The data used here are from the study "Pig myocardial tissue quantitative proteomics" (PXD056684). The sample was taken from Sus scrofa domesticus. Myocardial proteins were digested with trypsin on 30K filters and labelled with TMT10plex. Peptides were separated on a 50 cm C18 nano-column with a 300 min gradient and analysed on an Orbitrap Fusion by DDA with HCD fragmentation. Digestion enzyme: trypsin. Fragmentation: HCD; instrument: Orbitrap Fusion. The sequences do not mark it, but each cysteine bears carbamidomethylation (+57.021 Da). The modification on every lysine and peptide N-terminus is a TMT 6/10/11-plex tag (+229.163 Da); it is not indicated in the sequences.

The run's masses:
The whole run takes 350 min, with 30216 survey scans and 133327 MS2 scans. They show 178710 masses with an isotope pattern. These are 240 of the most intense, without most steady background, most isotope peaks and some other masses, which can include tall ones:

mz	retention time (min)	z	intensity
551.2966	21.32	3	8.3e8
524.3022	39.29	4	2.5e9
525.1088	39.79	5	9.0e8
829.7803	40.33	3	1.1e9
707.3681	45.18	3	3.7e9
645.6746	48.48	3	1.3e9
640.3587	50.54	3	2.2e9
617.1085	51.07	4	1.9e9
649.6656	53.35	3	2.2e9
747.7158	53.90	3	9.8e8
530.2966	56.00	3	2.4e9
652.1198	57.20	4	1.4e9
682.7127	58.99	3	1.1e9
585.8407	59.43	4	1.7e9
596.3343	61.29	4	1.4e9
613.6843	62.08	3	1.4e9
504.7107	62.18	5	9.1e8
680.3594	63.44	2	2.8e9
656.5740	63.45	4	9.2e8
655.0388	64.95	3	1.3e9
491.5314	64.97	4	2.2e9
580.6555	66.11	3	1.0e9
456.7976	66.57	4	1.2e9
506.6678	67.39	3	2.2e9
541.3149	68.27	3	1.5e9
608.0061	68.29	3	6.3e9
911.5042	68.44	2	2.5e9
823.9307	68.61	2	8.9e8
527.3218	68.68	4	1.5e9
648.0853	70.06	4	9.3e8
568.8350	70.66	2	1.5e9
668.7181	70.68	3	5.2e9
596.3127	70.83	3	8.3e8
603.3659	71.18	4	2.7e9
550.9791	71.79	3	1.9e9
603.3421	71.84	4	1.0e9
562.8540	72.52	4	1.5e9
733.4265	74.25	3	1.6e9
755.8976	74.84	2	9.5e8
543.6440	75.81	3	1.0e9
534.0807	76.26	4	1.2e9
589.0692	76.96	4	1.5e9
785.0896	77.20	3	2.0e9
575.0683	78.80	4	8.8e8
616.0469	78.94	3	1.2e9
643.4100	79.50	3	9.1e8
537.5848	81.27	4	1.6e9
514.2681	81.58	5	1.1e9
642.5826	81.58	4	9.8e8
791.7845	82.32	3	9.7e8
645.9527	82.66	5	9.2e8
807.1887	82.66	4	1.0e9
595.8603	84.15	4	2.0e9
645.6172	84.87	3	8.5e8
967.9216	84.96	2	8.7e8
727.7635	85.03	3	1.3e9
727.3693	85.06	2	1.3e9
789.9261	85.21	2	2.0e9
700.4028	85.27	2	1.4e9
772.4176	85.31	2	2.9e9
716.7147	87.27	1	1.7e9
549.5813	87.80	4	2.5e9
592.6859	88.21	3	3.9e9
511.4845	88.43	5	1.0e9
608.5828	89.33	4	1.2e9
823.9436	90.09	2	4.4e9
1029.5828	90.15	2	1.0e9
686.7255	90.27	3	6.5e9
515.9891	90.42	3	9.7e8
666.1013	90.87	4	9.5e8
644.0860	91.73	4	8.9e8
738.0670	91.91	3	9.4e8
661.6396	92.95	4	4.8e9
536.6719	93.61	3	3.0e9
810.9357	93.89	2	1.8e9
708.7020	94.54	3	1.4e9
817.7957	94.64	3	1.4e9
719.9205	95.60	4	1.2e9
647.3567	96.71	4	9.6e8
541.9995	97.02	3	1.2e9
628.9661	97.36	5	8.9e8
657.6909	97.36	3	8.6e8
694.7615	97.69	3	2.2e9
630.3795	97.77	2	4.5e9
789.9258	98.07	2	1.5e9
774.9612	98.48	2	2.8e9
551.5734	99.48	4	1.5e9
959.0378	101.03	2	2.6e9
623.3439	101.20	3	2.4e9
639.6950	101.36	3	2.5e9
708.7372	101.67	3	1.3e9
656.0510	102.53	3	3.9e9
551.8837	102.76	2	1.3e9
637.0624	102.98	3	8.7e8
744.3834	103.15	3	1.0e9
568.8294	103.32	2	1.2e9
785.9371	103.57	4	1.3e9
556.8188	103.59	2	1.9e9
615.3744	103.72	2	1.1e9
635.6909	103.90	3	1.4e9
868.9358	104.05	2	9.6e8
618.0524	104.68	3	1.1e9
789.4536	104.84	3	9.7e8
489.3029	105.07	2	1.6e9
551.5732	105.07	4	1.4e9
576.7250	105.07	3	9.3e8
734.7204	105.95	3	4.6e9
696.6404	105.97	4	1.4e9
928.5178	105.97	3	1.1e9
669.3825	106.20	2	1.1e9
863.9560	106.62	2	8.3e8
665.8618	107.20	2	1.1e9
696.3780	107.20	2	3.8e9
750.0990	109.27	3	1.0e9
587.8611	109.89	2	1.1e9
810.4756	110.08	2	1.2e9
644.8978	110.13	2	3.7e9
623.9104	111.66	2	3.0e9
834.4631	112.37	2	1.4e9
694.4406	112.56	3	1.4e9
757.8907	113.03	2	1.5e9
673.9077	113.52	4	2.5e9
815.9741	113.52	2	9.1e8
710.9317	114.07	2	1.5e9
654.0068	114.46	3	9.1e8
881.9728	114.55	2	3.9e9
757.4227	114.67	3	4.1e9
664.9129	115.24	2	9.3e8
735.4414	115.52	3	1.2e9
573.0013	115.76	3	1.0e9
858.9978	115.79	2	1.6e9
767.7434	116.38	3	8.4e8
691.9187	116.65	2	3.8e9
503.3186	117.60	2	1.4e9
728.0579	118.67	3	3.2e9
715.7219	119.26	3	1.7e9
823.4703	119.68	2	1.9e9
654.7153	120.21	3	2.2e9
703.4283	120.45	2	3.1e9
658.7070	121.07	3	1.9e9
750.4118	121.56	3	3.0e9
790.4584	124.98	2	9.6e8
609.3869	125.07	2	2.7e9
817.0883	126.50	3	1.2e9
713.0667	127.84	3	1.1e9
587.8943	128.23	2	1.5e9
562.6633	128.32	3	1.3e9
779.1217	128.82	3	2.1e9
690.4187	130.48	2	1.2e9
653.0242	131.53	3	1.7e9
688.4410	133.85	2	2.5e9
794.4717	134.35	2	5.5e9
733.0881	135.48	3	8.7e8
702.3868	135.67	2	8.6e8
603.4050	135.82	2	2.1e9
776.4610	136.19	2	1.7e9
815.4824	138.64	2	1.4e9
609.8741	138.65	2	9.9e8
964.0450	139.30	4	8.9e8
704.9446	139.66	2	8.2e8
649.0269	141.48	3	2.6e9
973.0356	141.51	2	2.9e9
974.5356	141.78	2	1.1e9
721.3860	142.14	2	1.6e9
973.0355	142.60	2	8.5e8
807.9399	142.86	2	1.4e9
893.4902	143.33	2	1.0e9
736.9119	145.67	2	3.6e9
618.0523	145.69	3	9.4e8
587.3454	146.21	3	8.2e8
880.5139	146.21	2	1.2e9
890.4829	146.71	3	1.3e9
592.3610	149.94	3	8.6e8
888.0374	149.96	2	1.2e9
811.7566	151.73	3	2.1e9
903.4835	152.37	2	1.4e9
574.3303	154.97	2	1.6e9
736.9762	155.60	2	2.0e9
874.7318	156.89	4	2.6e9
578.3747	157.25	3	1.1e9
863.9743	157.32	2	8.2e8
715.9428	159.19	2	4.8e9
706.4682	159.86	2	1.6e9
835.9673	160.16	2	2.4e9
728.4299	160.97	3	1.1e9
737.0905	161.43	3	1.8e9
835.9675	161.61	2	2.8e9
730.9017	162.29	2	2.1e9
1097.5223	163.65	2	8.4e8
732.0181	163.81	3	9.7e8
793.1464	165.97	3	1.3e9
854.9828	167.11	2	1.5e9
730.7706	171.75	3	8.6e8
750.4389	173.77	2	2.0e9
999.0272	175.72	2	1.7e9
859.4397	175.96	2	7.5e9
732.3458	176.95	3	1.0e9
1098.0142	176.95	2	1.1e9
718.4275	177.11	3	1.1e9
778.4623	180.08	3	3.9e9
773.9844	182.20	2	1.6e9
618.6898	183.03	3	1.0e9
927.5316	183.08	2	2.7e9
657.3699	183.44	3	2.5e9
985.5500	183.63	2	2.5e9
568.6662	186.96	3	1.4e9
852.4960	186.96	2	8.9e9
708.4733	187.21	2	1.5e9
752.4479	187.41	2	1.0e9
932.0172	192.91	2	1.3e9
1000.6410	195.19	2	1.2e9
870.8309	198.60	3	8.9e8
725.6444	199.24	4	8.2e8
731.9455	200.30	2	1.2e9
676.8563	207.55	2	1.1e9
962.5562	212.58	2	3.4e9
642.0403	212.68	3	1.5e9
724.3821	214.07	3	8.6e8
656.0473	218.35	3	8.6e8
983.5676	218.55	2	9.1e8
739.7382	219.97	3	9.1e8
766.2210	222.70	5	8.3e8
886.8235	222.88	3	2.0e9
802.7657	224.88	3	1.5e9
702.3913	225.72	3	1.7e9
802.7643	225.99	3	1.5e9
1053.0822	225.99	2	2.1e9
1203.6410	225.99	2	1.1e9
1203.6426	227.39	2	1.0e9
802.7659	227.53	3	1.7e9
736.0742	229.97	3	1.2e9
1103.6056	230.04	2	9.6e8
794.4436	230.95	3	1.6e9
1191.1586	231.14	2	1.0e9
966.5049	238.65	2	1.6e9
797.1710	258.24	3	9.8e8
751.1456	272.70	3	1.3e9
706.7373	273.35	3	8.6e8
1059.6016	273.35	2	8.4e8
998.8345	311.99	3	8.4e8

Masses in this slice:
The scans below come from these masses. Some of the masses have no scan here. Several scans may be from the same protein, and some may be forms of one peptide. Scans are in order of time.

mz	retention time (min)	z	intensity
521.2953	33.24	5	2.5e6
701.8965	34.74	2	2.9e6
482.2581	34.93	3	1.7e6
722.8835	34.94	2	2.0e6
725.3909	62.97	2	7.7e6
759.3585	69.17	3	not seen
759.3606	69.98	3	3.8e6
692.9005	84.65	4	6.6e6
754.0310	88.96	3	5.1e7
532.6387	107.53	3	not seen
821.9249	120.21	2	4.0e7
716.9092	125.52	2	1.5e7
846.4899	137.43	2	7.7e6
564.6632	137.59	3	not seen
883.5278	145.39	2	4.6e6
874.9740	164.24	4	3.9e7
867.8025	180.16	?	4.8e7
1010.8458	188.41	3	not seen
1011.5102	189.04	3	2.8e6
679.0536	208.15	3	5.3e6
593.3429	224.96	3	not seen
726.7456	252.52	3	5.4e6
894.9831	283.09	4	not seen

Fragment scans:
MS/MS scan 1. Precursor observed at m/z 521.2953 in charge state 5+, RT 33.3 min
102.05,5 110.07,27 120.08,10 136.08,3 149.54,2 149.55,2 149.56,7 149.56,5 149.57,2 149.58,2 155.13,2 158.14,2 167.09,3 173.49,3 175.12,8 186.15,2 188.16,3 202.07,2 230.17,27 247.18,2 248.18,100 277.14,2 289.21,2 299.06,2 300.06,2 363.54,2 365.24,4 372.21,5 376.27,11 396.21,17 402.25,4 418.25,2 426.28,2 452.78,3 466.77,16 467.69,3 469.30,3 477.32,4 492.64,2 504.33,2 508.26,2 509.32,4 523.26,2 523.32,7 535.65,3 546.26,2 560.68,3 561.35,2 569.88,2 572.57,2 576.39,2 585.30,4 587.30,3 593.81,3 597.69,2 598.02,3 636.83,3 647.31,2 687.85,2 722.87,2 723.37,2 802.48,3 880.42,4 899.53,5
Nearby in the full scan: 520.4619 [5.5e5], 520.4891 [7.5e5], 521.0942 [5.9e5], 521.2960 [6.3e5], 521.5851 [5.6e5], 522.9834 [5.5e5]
Interpretation: TDKELIATVHRPAEAEAHR
Confidence in the match: strong
Peak identities: Imm-E 102.05; Imm-H 110.07; y1+ 175.12; whole tag 230.17; b3++ 402.25; a2+ 418.25; b4++ 466.77; b5++ 523.32; y10++ 587.30; y11++ 636.83; y13++ 722.87; y13++ M+1 723.37; y8+ 880.42

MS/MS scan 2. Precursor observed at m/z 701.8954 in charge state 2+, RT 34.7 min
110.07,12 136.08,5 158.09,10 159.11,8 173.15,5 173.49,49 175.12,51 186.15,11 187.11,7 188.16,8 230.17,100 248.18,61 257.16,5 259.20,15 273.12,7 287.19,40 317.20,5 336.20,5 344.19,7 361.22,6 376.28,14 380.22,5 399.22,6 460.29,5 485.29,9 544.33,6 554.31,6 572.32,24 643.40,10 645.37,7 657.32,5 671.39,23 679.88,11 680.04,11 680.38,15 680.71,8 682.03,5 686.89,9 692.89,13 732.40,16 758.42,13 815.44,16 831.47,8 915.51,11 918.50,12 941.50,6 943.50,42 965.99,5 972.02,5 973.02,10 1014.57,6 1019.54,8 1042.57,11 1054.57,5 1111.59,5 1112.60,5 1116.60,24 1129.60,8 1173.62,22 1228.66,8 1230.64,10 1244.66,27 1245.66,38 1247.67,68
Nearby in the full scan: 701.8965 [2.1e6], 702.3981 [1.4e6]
Interpretation: GPTSVSGQVSVR
Confidence in the match: very strong
Peak identities: y1-NH3+ 158.09; y1+ 175.12; whole tag 230.17; y2-NH3+ 257.16; a1+ 259.20; int SGQ 273.12; b1+ 287.19; y3-NH3+ 344.19; y3+ 361.22; y4+ 460.29; b3+ 485.29; a4+ 544.33; b4-H2O+ 554.31; b4+ 572.32; a5+ 643.40; y6+ 645.37; b5+ 671.39; precursor-H2O++ 692.89; y7+ 732.40; b6+ 758.42; b7+ 815.44; y8+ 831.47; a8+ 915.51; y9+ 918.50; b8+ 943.50; a9+ 1014.57; y10+ 1019.54; b9+ 1042.57; b10-H2O+ 1111.59; b10-H2O+ M+1 1112.60; y11+ 1116.60; b10+ 1129.60

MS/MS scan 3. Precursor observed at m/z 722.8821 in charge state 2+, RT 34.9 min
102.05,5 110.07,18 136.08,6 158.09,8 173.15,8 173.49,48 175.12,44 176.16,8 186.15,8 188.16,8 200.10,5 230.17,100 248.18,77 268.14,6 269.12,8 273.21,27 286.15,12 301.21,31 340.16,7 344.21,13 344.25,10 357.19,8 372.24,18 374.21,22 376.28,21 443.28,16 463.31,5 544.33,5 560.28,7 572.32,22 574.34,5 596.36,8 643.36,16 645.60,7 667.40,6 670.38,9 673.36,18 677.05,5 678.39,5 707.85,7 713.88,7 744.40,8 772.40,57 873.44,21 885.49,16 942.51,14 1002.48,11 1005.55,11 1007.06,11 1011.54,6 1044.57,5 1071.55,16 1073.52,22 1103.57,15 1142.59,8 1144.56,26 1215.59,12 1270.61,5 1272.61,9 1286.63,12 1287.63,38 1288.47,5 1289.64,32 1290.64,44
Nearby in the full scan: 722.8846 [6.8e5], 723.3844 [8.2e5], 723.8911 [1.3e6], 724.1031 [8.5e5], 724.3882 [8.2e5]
Interpretation: AAAEAELGEAQR
Confidence in the match: very strong
Peak identities: Imm-E 102.05; y1-NH3+ 158.09; y1+ 175.12; int AQ 200.10; whole tag 230.17; a1+ 273.21; y2-NH3+ 286.15; b1+ 301.21; a2+ 344.25; y3-NH3+ 357.19; b2+ 372.24; y3+ 374.21; b3+ 443.28; a4+ 544.33; y5+ 560.28; b4+ 572.32; b5+ 643.36; y6+ 673.36; precursor-H2O++ 713.88; b6+ 772.40; y8+ 873.44; b7+ 885.49; b8+ 942.51; y9+ 1002.48; b9+ 1071.55; y10+ 1073.52; b10+ 1142.59; y11+ 1144.56

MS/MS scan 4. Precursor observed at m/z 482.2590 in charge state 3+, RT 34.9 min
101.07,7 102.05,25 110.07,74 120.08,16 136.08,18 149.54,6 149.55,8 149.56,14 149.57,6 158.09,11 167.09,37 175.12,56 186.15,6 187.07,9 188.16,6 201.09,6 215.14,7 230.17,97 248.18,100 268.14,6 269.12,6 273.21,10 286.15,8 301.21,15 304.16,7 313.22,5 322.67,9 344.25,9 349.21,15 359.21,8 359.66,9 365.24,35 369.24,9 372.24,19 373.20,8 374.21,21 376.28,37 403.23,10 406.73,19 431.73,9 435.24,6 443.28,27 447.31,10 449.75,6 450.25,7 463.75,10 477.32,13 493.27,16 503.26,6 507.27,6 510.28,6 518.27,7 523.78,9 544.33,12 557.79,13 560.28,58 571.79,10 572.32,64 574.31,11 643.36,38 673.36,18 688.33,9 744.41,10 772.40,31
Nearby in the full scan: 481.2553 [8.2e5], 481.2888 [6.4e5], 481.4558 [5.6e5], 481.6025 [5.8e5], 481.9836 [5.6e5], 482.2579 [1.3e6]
Same neutral mass as scan 3, at another charge and at about the same time. Shared peaks include that scan's b3+, b4+, b5+, b6+, y1+, y3+, y5+ and y6+.
Interpretation: AAAEAELGEAQR
Confidence in the match: very strong
Peak identities: Imm-Q 101.07; Imm-E 102.05; y1-NH3+ 158.09; y1+ 175.12; whole tag 230.17; a1+ 273.21; y2-NH3+ 286.15; b1+ 301.21; a2+ 344.25; b2+ 372.24; y3+ 374.21; b3+ 443.28; y4+ 503.26; a4+ 544.33; y5+ 560.28; b4+ 572.32; b5+ 643.36; y6+ 673.36; a6+ 744.41; b6+ 772.40

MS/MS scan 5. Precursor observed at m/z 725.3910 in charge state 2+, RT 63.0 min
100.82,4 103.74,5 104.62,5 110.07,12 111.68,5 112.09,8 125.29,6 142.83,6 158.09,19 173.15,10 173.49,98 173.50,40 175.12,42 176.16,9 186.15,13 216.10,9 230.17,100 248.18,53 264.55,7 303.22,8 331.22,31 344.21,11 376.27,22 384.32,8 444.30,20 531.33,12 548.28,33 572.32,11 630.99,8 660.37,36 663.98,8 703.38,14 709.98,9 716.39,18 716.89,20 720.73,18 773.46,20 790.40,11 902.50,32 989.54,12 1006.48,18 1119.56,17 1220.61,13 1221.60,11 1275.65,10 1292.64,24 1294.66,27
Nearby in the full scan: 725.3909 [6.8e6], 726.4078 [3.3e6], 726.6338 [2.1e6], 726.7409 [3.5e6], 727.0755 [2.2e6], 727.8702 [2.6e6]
Interpretation: TLSELESQTGR
Confidence in the match: very strong
Peak identities: Imm-R-NH3 112.09; y1-NH3+ 158.09; y1+ 175.12; whole tag 230.17; a1+ 303.22; b1+ 331.22; b2+ 444.30; b3+ 531.33; y5+ 548.28; b4+ 660.37; precursor-H2O++ 716.39; precursor-H2O++ M+1 716.89; b5+ 773.46; y7+ 790.40; b6+ 902.50; b7+ 989.54; y9+ 1006.48; y10+ 1119.56; b10+ 1275.65

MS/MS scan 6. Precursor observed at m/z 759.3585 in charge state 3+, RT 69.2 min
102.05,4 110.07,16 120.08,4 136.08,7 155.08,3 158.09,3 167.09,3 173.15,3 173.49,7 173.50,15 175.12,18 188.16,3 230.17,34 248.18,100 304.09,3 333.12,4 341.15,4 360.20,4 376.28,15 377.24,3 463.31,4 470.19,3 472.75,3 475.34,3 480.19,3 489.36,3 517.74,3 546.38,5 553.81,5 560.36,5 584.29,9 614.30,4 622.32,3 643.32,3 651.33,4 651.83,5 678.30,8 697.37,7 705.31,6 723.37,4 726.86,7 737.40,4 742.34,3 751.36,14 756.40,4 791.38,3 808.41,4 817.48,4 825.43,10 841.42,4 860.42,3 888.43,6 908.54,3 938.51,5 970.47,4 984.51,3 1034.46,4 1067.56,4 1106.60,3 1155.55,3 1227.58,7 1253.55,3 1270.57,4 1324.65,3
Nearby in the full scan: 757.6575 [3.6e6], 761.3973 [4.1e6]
Interpretation: FMNEHPGGEEVLM[+15.9949]EQAGR
Confidence in the match: strong
Peak identities: Imm-E 102.05; Imm-H 110.07; Imm-F 120.08; y1-NH3+ 158.09; y1+ 175.12; whole tag 230.17; b1+ 377.24; b3+ 622.32; y6-CH4SO+ 643.32; a4+ 723.37; b4+ 751.36; y7-CH4SO+ 756.40; a5+ 860.42; b5+ 888.43; y9-CH4SO+ 984.51; y13-CH4SO+ 1324.65
Likely interfering peptide: M[+15.9949]EGDLNEM[+15.9949]EIQLNHANR/3 at m/z 759.02, with y3+ 360.20; b4+ 678.30; b5+ 791.38; b7+ 1034.46

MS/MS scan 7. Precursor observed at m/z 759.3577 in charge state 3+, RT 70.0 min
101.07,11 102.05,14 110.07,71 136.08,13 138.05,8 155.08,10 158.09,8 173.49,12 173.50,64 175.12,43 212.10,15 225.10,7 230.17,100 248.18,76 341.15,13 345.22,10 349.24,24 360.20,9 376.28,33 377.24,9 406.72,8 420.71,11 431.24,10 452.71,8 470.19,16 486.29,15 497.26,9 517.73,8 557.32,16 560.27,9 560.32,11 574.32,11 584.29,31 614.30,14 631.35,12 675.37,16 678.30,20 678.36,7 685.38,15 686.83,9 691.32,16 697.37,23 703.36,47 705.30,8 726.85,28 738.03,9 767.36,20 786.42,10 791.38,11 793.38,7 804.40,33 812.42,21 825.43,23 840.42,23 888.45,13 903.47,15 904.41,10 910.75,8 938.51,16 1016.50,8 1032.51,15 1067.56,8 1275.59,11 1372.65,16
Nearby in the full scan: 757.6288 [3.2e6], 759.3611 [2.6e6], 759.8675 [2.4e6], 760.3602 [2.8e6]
Interpretation: FM[+15.9949]NEHPGGEEVLMEQAGR
Confidence in the match: very strong
Peak identities: Imm-Q 101.07; Imm-E 102.05; Imm-H 110.07; y1-NH3+ 158.09; y1+ 175.12; int PGG 212.10; whole tag 230.17; int PGGE 341.15; a1+ 349.24; b1+ 377.24; y4+ 431.24; b5++ 452.71; int PGGEE 470.19; y5+ 560.27; b3-CH4SO+ 574.32; b10-H2O++ 678.30; y13++ 686.83; y6+ 691.32; b4-CH4SO+ 703.36; precursor-CH4SO+++ 738.03; b4+ 767.36; b12++ 793.38; y7+ 804.40; b5-CH4SO+ 840.42; y8+ 903.47; b5+ 904.41; y9+ 1032.51; y12+ 1275.59; y13+ 1372.65

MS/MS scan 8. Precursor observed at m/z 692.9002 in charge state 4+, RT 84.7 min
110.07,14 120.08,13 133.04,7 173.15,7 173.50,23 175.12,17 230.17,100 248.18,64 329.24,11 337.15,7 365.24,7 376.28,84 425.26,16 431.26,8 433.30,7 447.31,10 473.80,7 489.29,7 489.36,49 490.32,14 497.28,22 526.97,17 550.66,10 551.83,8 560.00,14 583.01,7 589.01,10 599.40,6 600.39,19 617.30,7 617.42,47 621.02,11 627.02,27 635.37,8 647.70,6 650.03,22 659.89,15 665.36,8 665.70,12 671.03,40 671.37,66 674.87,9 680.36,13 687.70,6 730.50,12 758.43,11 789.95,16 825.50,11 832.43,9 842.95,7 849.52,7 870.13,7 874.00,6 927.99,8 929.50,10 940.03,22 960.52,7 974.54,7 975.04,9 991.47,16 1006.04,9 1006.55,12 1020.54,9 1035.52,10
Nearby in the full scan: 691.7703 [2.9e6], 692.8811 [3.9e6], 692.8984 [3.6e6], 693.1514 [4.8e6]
Interpretation: KFDEKENVSNCIQLK
Confidence in the match: very strong
Peak identities: Imm-F 120.08; Imm-C(cam) 133.04; whole tag 230.17; y1+ 376.28; b3++ 425.26; y2+ 489.36; b7+++ 526.97; b8+++ 560.00; b9+++ 589.01; y3-H2O+ 599.40; y3-NH3+ 600.39; y3+ 617.42; b10+++ 627.02; b11+++ 680.36; y4+ 730.50; b7++ 789.95; b3+ 849.52; b9-H2O++ 874.00; b10++ 940.03

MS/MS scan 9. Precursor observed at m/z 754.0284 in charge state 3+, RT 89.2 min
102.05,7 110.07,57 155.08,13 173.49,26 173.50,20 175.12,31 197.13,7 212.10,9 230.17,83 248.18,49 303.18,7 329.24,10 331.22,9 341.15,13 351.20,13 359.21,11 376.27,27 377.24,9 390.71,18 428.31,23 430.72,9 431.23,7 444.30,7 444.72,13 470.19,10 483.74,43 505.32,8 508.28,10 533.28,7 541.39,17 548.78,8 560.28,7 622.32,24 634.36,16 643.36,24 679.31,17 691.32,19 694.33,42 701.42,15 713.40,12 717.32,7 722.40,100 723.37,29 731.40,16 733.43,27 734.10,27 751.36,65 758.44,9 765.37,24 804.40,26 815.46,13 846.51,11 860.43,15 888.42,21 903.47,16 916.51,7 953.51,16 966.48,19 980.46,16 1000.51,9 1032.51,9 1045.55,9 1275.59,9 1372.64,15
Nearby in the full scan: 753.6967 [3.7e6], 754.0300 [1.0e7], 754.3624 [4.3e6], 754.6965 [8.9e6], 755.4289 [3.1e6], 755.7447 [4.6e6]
Compared with scan 7, the neutral mass is about 15.99 Da lighter. Recurring here: that scan's y4+, y5+, y6+, y7+, y8+, y9+, y12+ and y13+. Shifted by that mass, divided by the ion's charge: scan 7's b4+ to 751.36, b5+ to 888.42, b5++ to 444.72.
Interpretation: FMNEHPGGEEVLMEQAGR
Confidence in the match: very strong
Peak identities: Imm-E 102.05; Imm-H 110.07; y1+ 175.12; int PGG 212.10; whole tag 230.17; y3+ 303.18; int PGGE 341.15; b1+ 377.24; y4+ 431.23; b5++ 444.72; int PGGEE 470.19; b2+ 508.28; y5+ 560.28; b3+ 622.32; b10++ 679.31; y6+ 691.32; a4+ 723.37; b4+ 751.36; y7+ 804.40; a5+ 860.43; b5+ 888.42; y8+ 903.47; y9+ 1032.51; y12+ 1275.59; y13+ 1372.64
Likely interfering peptide: VVLCGGTESM[+15.9949]SQAPYCVR/3 at m/z 753.70, with b2+ 428.31; b3+ 541.39; y5+ 694.33; b4+ 701.42; b5+ 758.44; y6+ 765.37; b6+ 815.46; b7+ 916.51; y8+ 980.46; b8+ 1045.55

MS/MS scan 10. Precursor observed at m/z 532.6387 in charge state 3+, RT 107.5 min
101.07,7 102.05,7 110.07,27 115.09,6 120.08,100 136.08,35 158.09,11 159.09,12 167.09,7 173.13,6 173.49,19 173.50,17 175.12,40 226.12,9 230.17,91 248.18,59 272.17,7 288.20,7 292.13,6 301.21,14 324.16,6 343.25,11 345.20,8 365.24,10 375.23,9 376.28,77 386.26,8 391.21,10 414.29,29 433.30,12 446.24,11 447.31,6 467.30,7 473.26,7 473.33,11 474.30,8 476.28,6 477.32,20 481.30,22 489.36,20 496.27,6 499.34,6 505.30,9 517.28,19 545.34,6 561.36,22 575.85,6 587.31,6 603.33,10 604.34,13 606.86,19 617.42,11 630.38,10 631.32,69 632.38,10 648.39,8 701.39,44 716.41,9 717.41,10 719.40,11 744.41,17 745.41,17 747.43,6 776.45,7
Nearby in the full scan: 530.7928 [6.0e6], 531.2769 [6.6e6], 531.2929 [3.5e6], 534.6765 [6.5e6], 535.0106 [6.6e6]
Interpretation: ALFSQTSSAVSLR
Confidence in the match: very strong
Peak identities: Imm-Q 101.07; Imm-F 120.08; y1-NH3+ 158.09; y1+ 175.12; whole tag 230.17; y2+ 288.20; b1+ 301.21; y3+ 375.23; b2+ 414.29; y4+ 474.30; y5+ 545.34; b3+ 561.36; b4-H2O+ 630.38; y6+ 632.38; b4+ 648.39; y7-H2O+ 701.39; y7+ 719.40; b5+ 776.45

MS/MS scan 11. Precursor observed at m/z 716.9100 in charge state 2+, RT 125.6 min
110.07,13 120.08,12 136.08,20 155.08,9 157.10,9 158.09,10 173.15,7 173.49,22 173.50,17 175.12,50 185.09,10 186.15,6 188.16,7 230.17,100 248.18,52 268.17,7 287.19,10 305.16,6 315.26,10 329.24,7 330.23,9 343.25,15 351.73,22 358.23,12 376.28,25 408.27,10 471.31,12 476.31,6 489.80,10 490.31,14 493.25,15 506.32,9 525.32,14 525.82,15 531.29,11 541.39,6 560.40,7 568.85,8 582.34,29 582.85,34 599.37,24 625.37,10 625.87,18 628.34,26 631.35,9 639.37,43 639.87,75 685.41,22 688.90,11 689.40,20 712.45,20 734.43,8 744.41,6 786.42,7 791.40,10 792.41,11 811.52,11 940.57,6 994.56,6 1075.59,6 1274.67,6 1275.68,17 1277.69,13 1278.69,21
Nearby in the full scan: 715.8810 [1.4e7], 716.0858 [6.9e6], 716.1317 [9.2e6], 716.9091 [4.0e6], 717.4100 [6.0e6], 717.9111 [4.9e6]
Interpretation: GALQLVEGNFR
Confidence in the match: very strong
Peak identities: Imm-F 120.08; y1-NH3+ 158.09; y1+ 175.12; whole tag 230.17; b1+ 287.19; y2-NH3+ 305.16; a2+ 330.23; b2+ 358.23; b3+ 471.31; y4+ 493.25; b4-NH3+ 582.34; b4+ 599.37; b5+ 712.45; b6+ 811.52; b7+ 940.57; y9+ 1075.59

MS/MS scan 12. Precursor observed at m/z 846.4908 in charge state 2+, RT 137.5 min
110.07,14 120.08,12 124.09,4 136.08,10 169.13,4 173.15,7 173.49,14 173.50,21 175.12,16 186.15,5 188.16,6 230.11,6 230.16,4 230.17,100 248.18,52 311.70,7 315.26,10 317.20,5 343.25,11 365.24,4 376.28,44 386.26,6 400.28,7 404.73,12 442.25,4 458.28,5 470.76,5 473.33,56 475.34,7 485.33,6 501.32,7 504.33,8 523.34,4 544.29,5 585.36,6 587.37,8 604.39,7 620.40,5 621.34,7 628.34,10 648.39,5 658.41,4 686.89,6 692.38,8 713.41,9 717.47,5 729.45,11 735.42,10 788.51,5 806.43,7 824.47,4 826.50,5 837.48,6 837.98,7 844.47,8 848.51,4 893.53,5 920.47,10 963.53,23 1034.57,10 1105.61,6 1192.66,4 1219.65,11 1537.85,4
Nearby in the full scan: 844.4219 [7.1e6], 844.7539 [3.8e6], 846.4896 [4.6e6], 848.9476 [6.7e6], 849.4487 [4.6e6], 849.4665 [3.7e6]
Interpretation: LGTFSLDAANPK
Confidence in the match: very strong
Peak identities: Imm-F 120.08; whole tag 230.17; a1+ 315.26; b1+ 343.25; y1+ 376.28; b2+ 400.28; y2+ 473.33; b3+ 501.32; y3+ 587.37; a4+ 620.40; b4+ 648.39; y4+ 658.41; y5+ 729.45; b5+ 735.42; precursor-H2O++ 837.48; precursor-NH3++ 837.98; y6+ 844.47; b6+ 848.51; b7+ 963.53; b8+ 1034.57; b9+ 1105.61; b10+ 1219.65

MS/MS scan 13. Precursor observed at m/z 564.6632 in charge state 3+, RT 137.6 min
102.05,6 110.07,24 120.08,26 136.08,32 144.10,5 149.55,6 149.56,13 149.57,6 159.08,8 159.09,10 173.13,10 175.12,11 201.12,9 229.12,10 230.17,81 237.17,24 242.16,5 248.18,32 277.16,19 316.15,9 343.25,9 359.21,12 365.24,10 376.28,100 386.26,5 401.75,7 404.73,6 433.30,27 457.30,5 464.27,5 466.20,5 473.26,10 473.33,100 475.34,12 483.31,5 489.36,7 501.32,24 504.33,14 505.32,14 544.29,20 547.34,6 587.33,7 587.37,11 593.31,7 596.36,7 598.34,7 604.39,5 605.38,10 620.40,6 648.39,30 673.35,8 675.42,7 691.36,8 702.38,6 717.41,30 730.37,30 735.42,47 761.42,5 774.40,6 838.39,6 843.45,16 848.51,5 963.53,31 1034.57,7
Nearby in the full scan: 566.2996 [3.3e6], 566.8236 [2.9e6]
Same neutral mass as scan 12, at another charge and at about the same time. The peaks in common include that scan's b4+, b5+, b6+, b7+, b8+, y1+, y2+ and y3+.
Interpretation: LGTFSLDAANPK
Confidence in the match: very strong
Peak identities: Imm-F 120.08; int GT 159.08; int SL-CO 173.13; int SL 201.12; int LD 229.12; whole tag 230.17; y2++ 237.17; int SLD 316.15; b1+ 343.25; y1+ 376.28; y2+ 473.33; b3-H2O+ 483.31; b3+ 501.32; y9-H2O++ 587.33; y3+ 587.37; a4+ 620.40; b4+ 648.39; b5-H2O+ 717.41; b5+ 735.42; b6+ 848.51; b7+ 963.53; b8+ 1034.57

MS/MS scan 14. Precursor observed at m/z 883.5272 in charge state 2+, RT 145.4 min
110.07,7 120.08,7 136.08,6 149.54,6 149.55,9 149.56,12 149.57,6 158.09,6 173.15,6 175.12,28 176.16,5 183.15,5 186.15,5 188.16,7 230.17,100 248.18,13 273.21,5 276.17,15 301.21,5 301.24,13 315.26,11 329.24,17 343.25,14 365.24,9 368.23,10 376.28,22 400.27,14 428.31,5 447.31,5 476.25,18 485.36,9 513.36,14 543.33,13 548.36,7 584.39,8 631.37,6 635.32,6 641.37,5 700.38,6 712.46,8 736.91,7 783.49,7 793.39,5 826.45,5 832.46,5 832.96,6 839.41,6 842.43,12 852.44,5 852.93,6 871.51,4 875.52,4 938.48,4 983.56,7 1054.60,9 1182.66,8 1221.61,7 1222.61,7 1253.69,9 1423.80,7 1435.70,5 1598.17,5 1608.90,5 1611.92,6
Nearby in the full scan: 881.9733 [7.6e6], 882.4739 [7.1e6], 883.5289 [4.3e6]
Interpretation: LGLAQATLQGAGAPLR
Confidence in the match: very strong
Peak identities: y1-NH3+ 158.09; y1+ 175.12; whole tag 230.17; a1+ 315.26; b1+ 343.25; y3-NH3+ 368.23; b2+ 400.27; a3+ 485.36; b3+ 513.36; b4+ 584.39; y7+ 641.37; b5+ 712.46; b6+ 783.49; y10+ 983.56; y11+ 1054.60; y12+ 1182.66; y13+ 1253.69; y15+ 1423.80

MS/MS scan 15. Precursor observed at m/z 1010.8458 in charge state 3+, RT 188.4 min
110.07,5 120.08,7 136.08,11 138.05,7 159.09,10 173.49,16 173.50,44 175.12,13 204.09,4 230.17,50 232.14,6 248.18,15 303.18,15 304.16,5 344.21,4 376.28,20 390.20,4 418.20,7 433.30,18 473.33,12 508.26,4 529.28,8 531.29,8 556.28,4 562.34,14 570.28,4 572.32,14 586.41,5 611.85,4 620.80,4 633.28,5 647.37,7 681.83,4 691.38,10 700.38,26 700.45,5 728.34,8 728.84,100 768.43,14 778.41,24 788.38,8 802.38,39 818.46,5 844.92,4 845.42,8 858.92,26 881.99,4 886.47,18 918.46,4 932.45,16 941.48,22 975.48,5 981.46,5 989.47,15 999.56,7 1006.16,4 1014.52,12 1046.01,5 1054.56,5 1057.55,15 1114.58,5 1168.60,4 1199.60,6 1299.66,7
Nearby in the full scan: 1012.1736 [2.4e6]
Interpretation: NVEQWQGQYAGLQGQDLGQAVLDAGR
Confidence in the match: very strong
Peak identities: Imm-Y 136.08; Imm-W 159.09; y1+ 175.12; whole tag 230.17; y2+ 232.14; y3+ 303.18; b1+ 344.21; y4+ 418.20; y5+ 531.29; b3+ 572.32; b4+ 700.38; b5+ 886.47; y10+ 999.56; b6+ 1014.52; y11+ 1114.58; b8+ 1199.60; y13+ 1299.66

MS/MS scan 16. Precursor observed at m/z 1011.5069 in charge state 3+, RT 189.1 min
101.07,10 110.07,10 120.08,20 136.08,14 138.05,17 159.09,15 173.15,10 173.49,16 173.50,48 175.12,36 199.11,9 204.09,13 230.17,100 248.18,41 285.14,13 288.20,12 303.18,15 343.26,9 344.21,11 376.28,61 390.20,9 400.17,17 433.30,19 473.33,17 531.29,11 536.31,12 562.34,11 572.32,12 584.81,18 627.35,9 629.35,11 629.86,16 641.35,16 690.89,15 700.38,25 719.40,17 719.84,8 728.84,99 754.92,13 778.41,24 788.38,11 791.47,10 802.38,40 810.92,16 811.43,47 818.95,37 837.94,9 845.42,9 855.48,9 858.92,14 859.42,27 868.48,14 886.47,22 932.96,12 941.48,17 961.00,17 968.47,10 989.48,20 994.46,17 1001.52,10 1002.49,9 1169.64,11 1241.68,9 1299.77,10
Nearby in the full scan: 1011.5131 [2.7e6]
Interpretation: NVEQWQGQYAGLQGQDLGQ[+0.9840]AVLDAGR isolated at M+1
Confidence in the match: very weak
Lower-ranked matches: NVEQWQ[+0.9840]GQYAGLQGQDLGQAVLDAGR isolated at M+1 (very weak); NVEQWQGQYAGLQ[+0.9840]GQDLGQAVLDAGR isolated at M+1 (very weak); NVEQWQGQYAGLQGQ[+0.9840]DLGQAVLDAGR isolated at M+1 (very weak)
Peak identities for the leading candidate: Imm-Q 101.07; Imm-Y 136.08; Imm-W 159.09; y1+ 175.12; whole tag 230.17; y3+ 303.18; b1+ 344.21; y5+ 531.29; b3+ 572.32; b4+ 700.38; b5+ 886.47

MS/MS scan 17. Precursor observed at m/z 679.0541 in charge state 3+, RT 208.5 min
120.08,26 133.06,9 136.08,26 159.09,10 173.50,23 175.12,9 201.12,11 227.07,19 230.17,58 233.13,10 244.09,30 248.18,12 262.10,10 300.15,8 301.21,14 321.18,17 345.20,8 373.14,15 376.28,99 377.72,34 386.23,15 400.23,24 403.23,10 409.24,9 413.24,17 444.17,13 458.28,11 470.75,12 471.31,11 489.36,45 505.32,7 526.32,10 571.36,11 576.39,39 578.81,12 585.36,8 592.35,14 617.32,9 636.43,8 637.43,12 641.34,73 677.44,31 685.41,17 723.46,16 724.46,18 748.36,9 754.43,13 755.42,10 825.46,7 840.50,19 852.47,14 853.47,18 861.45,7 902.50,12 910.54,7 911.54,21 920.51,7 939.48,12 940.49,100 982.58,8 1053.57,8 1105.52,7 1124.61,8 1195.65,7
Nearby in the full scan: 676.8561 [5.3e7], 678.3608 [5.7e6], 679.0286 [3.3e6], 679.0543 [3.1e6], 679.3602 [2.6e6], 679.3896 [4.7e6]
Interpretation: APQDLADLAAYTSLK
Confidence in the match: very strong
Peak identities: Imm-Y 136.08; int SL 201.12; whole tag 230.17; int QD 244.09; int DLA 300.15; b1+ 301.21; y1+ 376.28; int LADL 413.24; y2+ 489.36; b3+ 526.32; y3+ 576.39; b4+ 641.34; y4+ 677.44; b5+ 754.43; y12++ 755.42; b6+ 825.46; y5+ 840.50; y6+ 911.54; b7+ 940.49; y7+ 982.58; b8+ 1053.57; b9+ 1124.61; b10+ 1195.65

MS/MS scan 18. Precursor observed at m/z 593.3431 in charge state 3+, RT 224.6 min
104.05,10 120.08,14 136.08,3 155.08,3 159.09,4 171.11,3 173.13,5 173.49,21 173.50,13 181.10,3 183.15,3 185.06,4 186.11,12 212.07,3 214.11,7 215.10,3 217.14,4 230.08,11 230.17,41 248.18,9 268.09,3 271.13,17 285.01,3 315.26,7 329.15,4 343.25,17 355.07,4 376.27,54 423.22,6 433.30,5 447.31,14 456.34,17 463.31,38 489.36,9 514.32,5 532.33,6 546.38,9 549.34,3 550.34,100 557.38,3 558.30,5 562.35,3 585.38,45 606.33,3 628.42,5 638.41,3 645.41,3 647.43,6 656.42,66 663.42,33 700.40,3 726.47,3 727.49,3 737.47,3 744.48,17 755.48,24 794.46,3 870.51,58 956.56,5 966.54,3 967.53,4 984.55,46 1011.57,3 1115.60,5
Interpretation: LIEAVDNMLSSK
Confidence in the match: very strong
Peak identities: Imm-M 104.05; int AV 171.11; int VD 215.10; int DN 230.08; whole tag 230.17; a1+ 315.26; int VDN 329.15; b1+ 343.25; y1+ 376.27; b2+ 456.34; y2+ 463.31; y3-H2O+ 532.33; y3+ 550.34; a3+ 557.38; b3+ 585.38; a4+ 628.42; b4-H2O+ 638.41; y4-H2O+ 645.41; b4+ 656.42; y4+ 663.42; a5+ 727.49; b5-H2O+ 737.47; b5+ 755.48; y5+ 794.46; b6+ 870.51; a7+ 956.56; b7-H2O+ 966.54; b7-NH3+ 967.53; b7+ 984.55; b8+ 1115.60

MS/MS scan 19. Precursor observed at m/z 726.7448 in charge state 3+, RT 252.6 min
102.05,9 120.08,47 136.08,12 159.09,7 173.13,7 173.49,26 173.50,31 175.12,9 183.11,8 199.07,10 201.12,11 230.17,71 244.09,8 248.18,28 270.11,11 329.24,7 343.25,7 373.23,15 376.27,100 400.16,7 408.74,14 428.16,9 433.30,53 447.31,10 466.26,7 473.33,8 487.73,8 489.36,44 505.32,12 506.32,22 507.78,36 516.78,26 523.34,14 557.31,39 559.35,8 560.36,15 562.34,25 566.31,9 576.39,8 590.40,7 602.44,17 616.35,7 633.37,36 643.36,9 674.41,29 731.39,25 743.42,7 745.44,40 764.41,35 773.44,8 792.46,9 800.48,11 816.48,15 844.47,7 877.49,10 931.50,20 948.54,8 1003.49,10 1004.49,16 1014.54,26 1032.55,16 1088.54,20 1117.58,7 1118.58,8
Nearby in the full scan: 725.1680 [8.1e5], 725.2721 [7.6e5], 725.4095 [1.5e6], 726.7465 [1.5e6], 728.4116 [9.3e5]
Interpretation: LYPAAADTVVAIMAEGK
Confidence in the match: very strong
Peak identities: Imm-E 102.05; Imm-Y 136.08; whole tag 230.17; b1+ 343.25; y1+ 376.27; y2+ 433.30; y7-NH3++ 466.26; b2+ 506.32; y3+ 562.34; y4-NH3+ 616.35; y4+ 633.37; b4+ 674.41; b5+ 745.44; y5+ 764.41; b6+ 816.48; y6+ 877.49; b7+ 931.50; y7+ 948.54; b8-H2O+ 1014.54; b8+ 1032.55

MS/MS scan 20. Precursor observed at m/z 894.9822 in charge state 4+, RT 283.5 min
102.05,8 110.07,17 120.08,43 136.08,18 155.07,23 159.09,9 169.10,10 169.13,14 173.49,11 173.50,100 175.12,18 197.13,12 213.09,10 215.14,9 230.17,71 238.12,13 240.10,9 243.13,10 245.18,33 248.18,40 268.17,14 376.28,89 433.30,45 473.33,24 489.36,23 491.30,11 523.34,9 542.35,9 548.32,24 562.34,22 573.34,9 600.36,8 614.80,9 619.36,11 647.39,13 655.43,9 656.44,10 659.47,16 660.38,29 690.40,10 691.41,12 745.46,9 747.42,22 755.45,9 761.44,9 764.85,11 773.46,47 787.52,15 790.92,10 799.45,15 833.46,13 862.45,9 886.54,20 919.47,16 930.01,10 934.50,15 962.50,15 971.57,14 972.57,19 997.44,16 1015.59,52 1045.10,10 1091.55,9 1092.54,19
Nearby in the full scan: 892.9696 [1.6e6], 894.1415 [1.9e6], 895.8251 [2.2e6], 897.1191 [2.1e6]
Interpretation: unknown

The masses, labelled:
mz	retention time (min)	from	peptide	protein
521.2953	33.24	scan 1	TDKELIATVHRPAEAEAHR	FLOT2
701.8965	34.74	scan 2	GPTSVSGQVSVR	Laminin subunit alpha-5 (A0A480MW82)
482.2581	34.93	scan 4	AAAEAELGEAQR	Laminin subunit alpha-5 (A0A480MW82)
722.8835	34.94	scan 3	AAAEAELGEAQR	Laminin subunit alpha-5 (A0A480MW82)
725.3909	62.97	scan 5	TLSELESQTGR	Laminin subunit alpha-5 (A0A480MW82)
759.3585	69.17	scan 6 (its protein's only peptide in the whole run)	FMNEHPGGEEVLM[+15.9949]EQAGR	Cytochrome b5 (A0A4X1SFP3) (rests on one peptide)
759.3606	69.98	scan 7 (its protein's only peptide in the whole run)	FM[+15.9949]NEHPGGEEVLMEQAGR	Cytochrome b5 (A0A4X1SFP3) (rests on one peptide)
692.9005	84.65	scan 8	KFDEKENVSNCIQLK	Malignant T-cell-amplified sequence (A0A8D0PD46)
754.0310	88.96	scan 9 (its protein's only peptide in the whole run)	FMNEHPGGEEVLMEQAGR	Cytochrome b5 (A0A4X1SFP3) (rests on one peptide)
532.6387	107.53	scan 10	ALFSQTSSAVSLR	Laminin subunit alpha-5 (A0A480MW82)
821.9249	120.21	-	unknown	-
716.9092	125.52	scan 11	GALQLVEGNFR	Laminin subunit alpha-5 (A0A480MW82)
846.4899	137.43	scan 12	LGTFSLDAANPK	Laminin subunit alpha-5 (A0A480MW82)
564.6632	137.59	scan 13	LGTFSLDAANPK	Laminin subunit alpha-5 (A0A480MW82)
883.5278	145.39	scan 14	LGLAQATLQGAGAPLR	Laminin subunit alpha-5 (A0A480MW82)
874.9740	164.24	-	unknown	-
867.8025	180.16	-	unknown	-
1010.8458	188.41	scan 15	NVEQWQGQYAGLQGQDLGQAVLDAGR	Laminin subunit alpha-5 (A0A480MW82)
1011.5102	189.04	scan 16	NVEQWQGQYAGLQGQDLGQ[+0.9840]AVLDAGR isolated at M+1 (only a guess)	Laminin subunit alpha-5 (A0A480MW82), if the peptide is right
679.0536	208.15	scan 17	APQDLADLAAYTSLK	Laminin subunit alpha-5 (A0A480MW82)
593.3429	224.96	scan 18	LIEAVDNMLSSK	EHD4
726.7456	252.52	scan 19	LYPAAADTVVAIMAEGK	Malignant T-cell-amplified sequence (A0A8D0PD46)
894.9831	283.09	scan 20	unknown	-

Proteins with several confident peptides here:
- Scans 2, 3, 4, 5, 10, 11, 12, 13, 14, 15 and 17: 9 peptides of Laminin subunit alpha-5 (A0A480MW82). These scans cover residues 935-946, 1609-1620, 1753-1763, 1790-1802, 2283-2293, 2331-2342, 2578-2593, 2651-2676 and 2744-2758 of its 3695 residues. Scan 16 may belong here too.
- Scans 8 and 19: 2 peptides of Malignant T-cell-amplified sequence (A0A8D0PD46). These scans cover residues 4-18 and 123-139 of its 183 residues.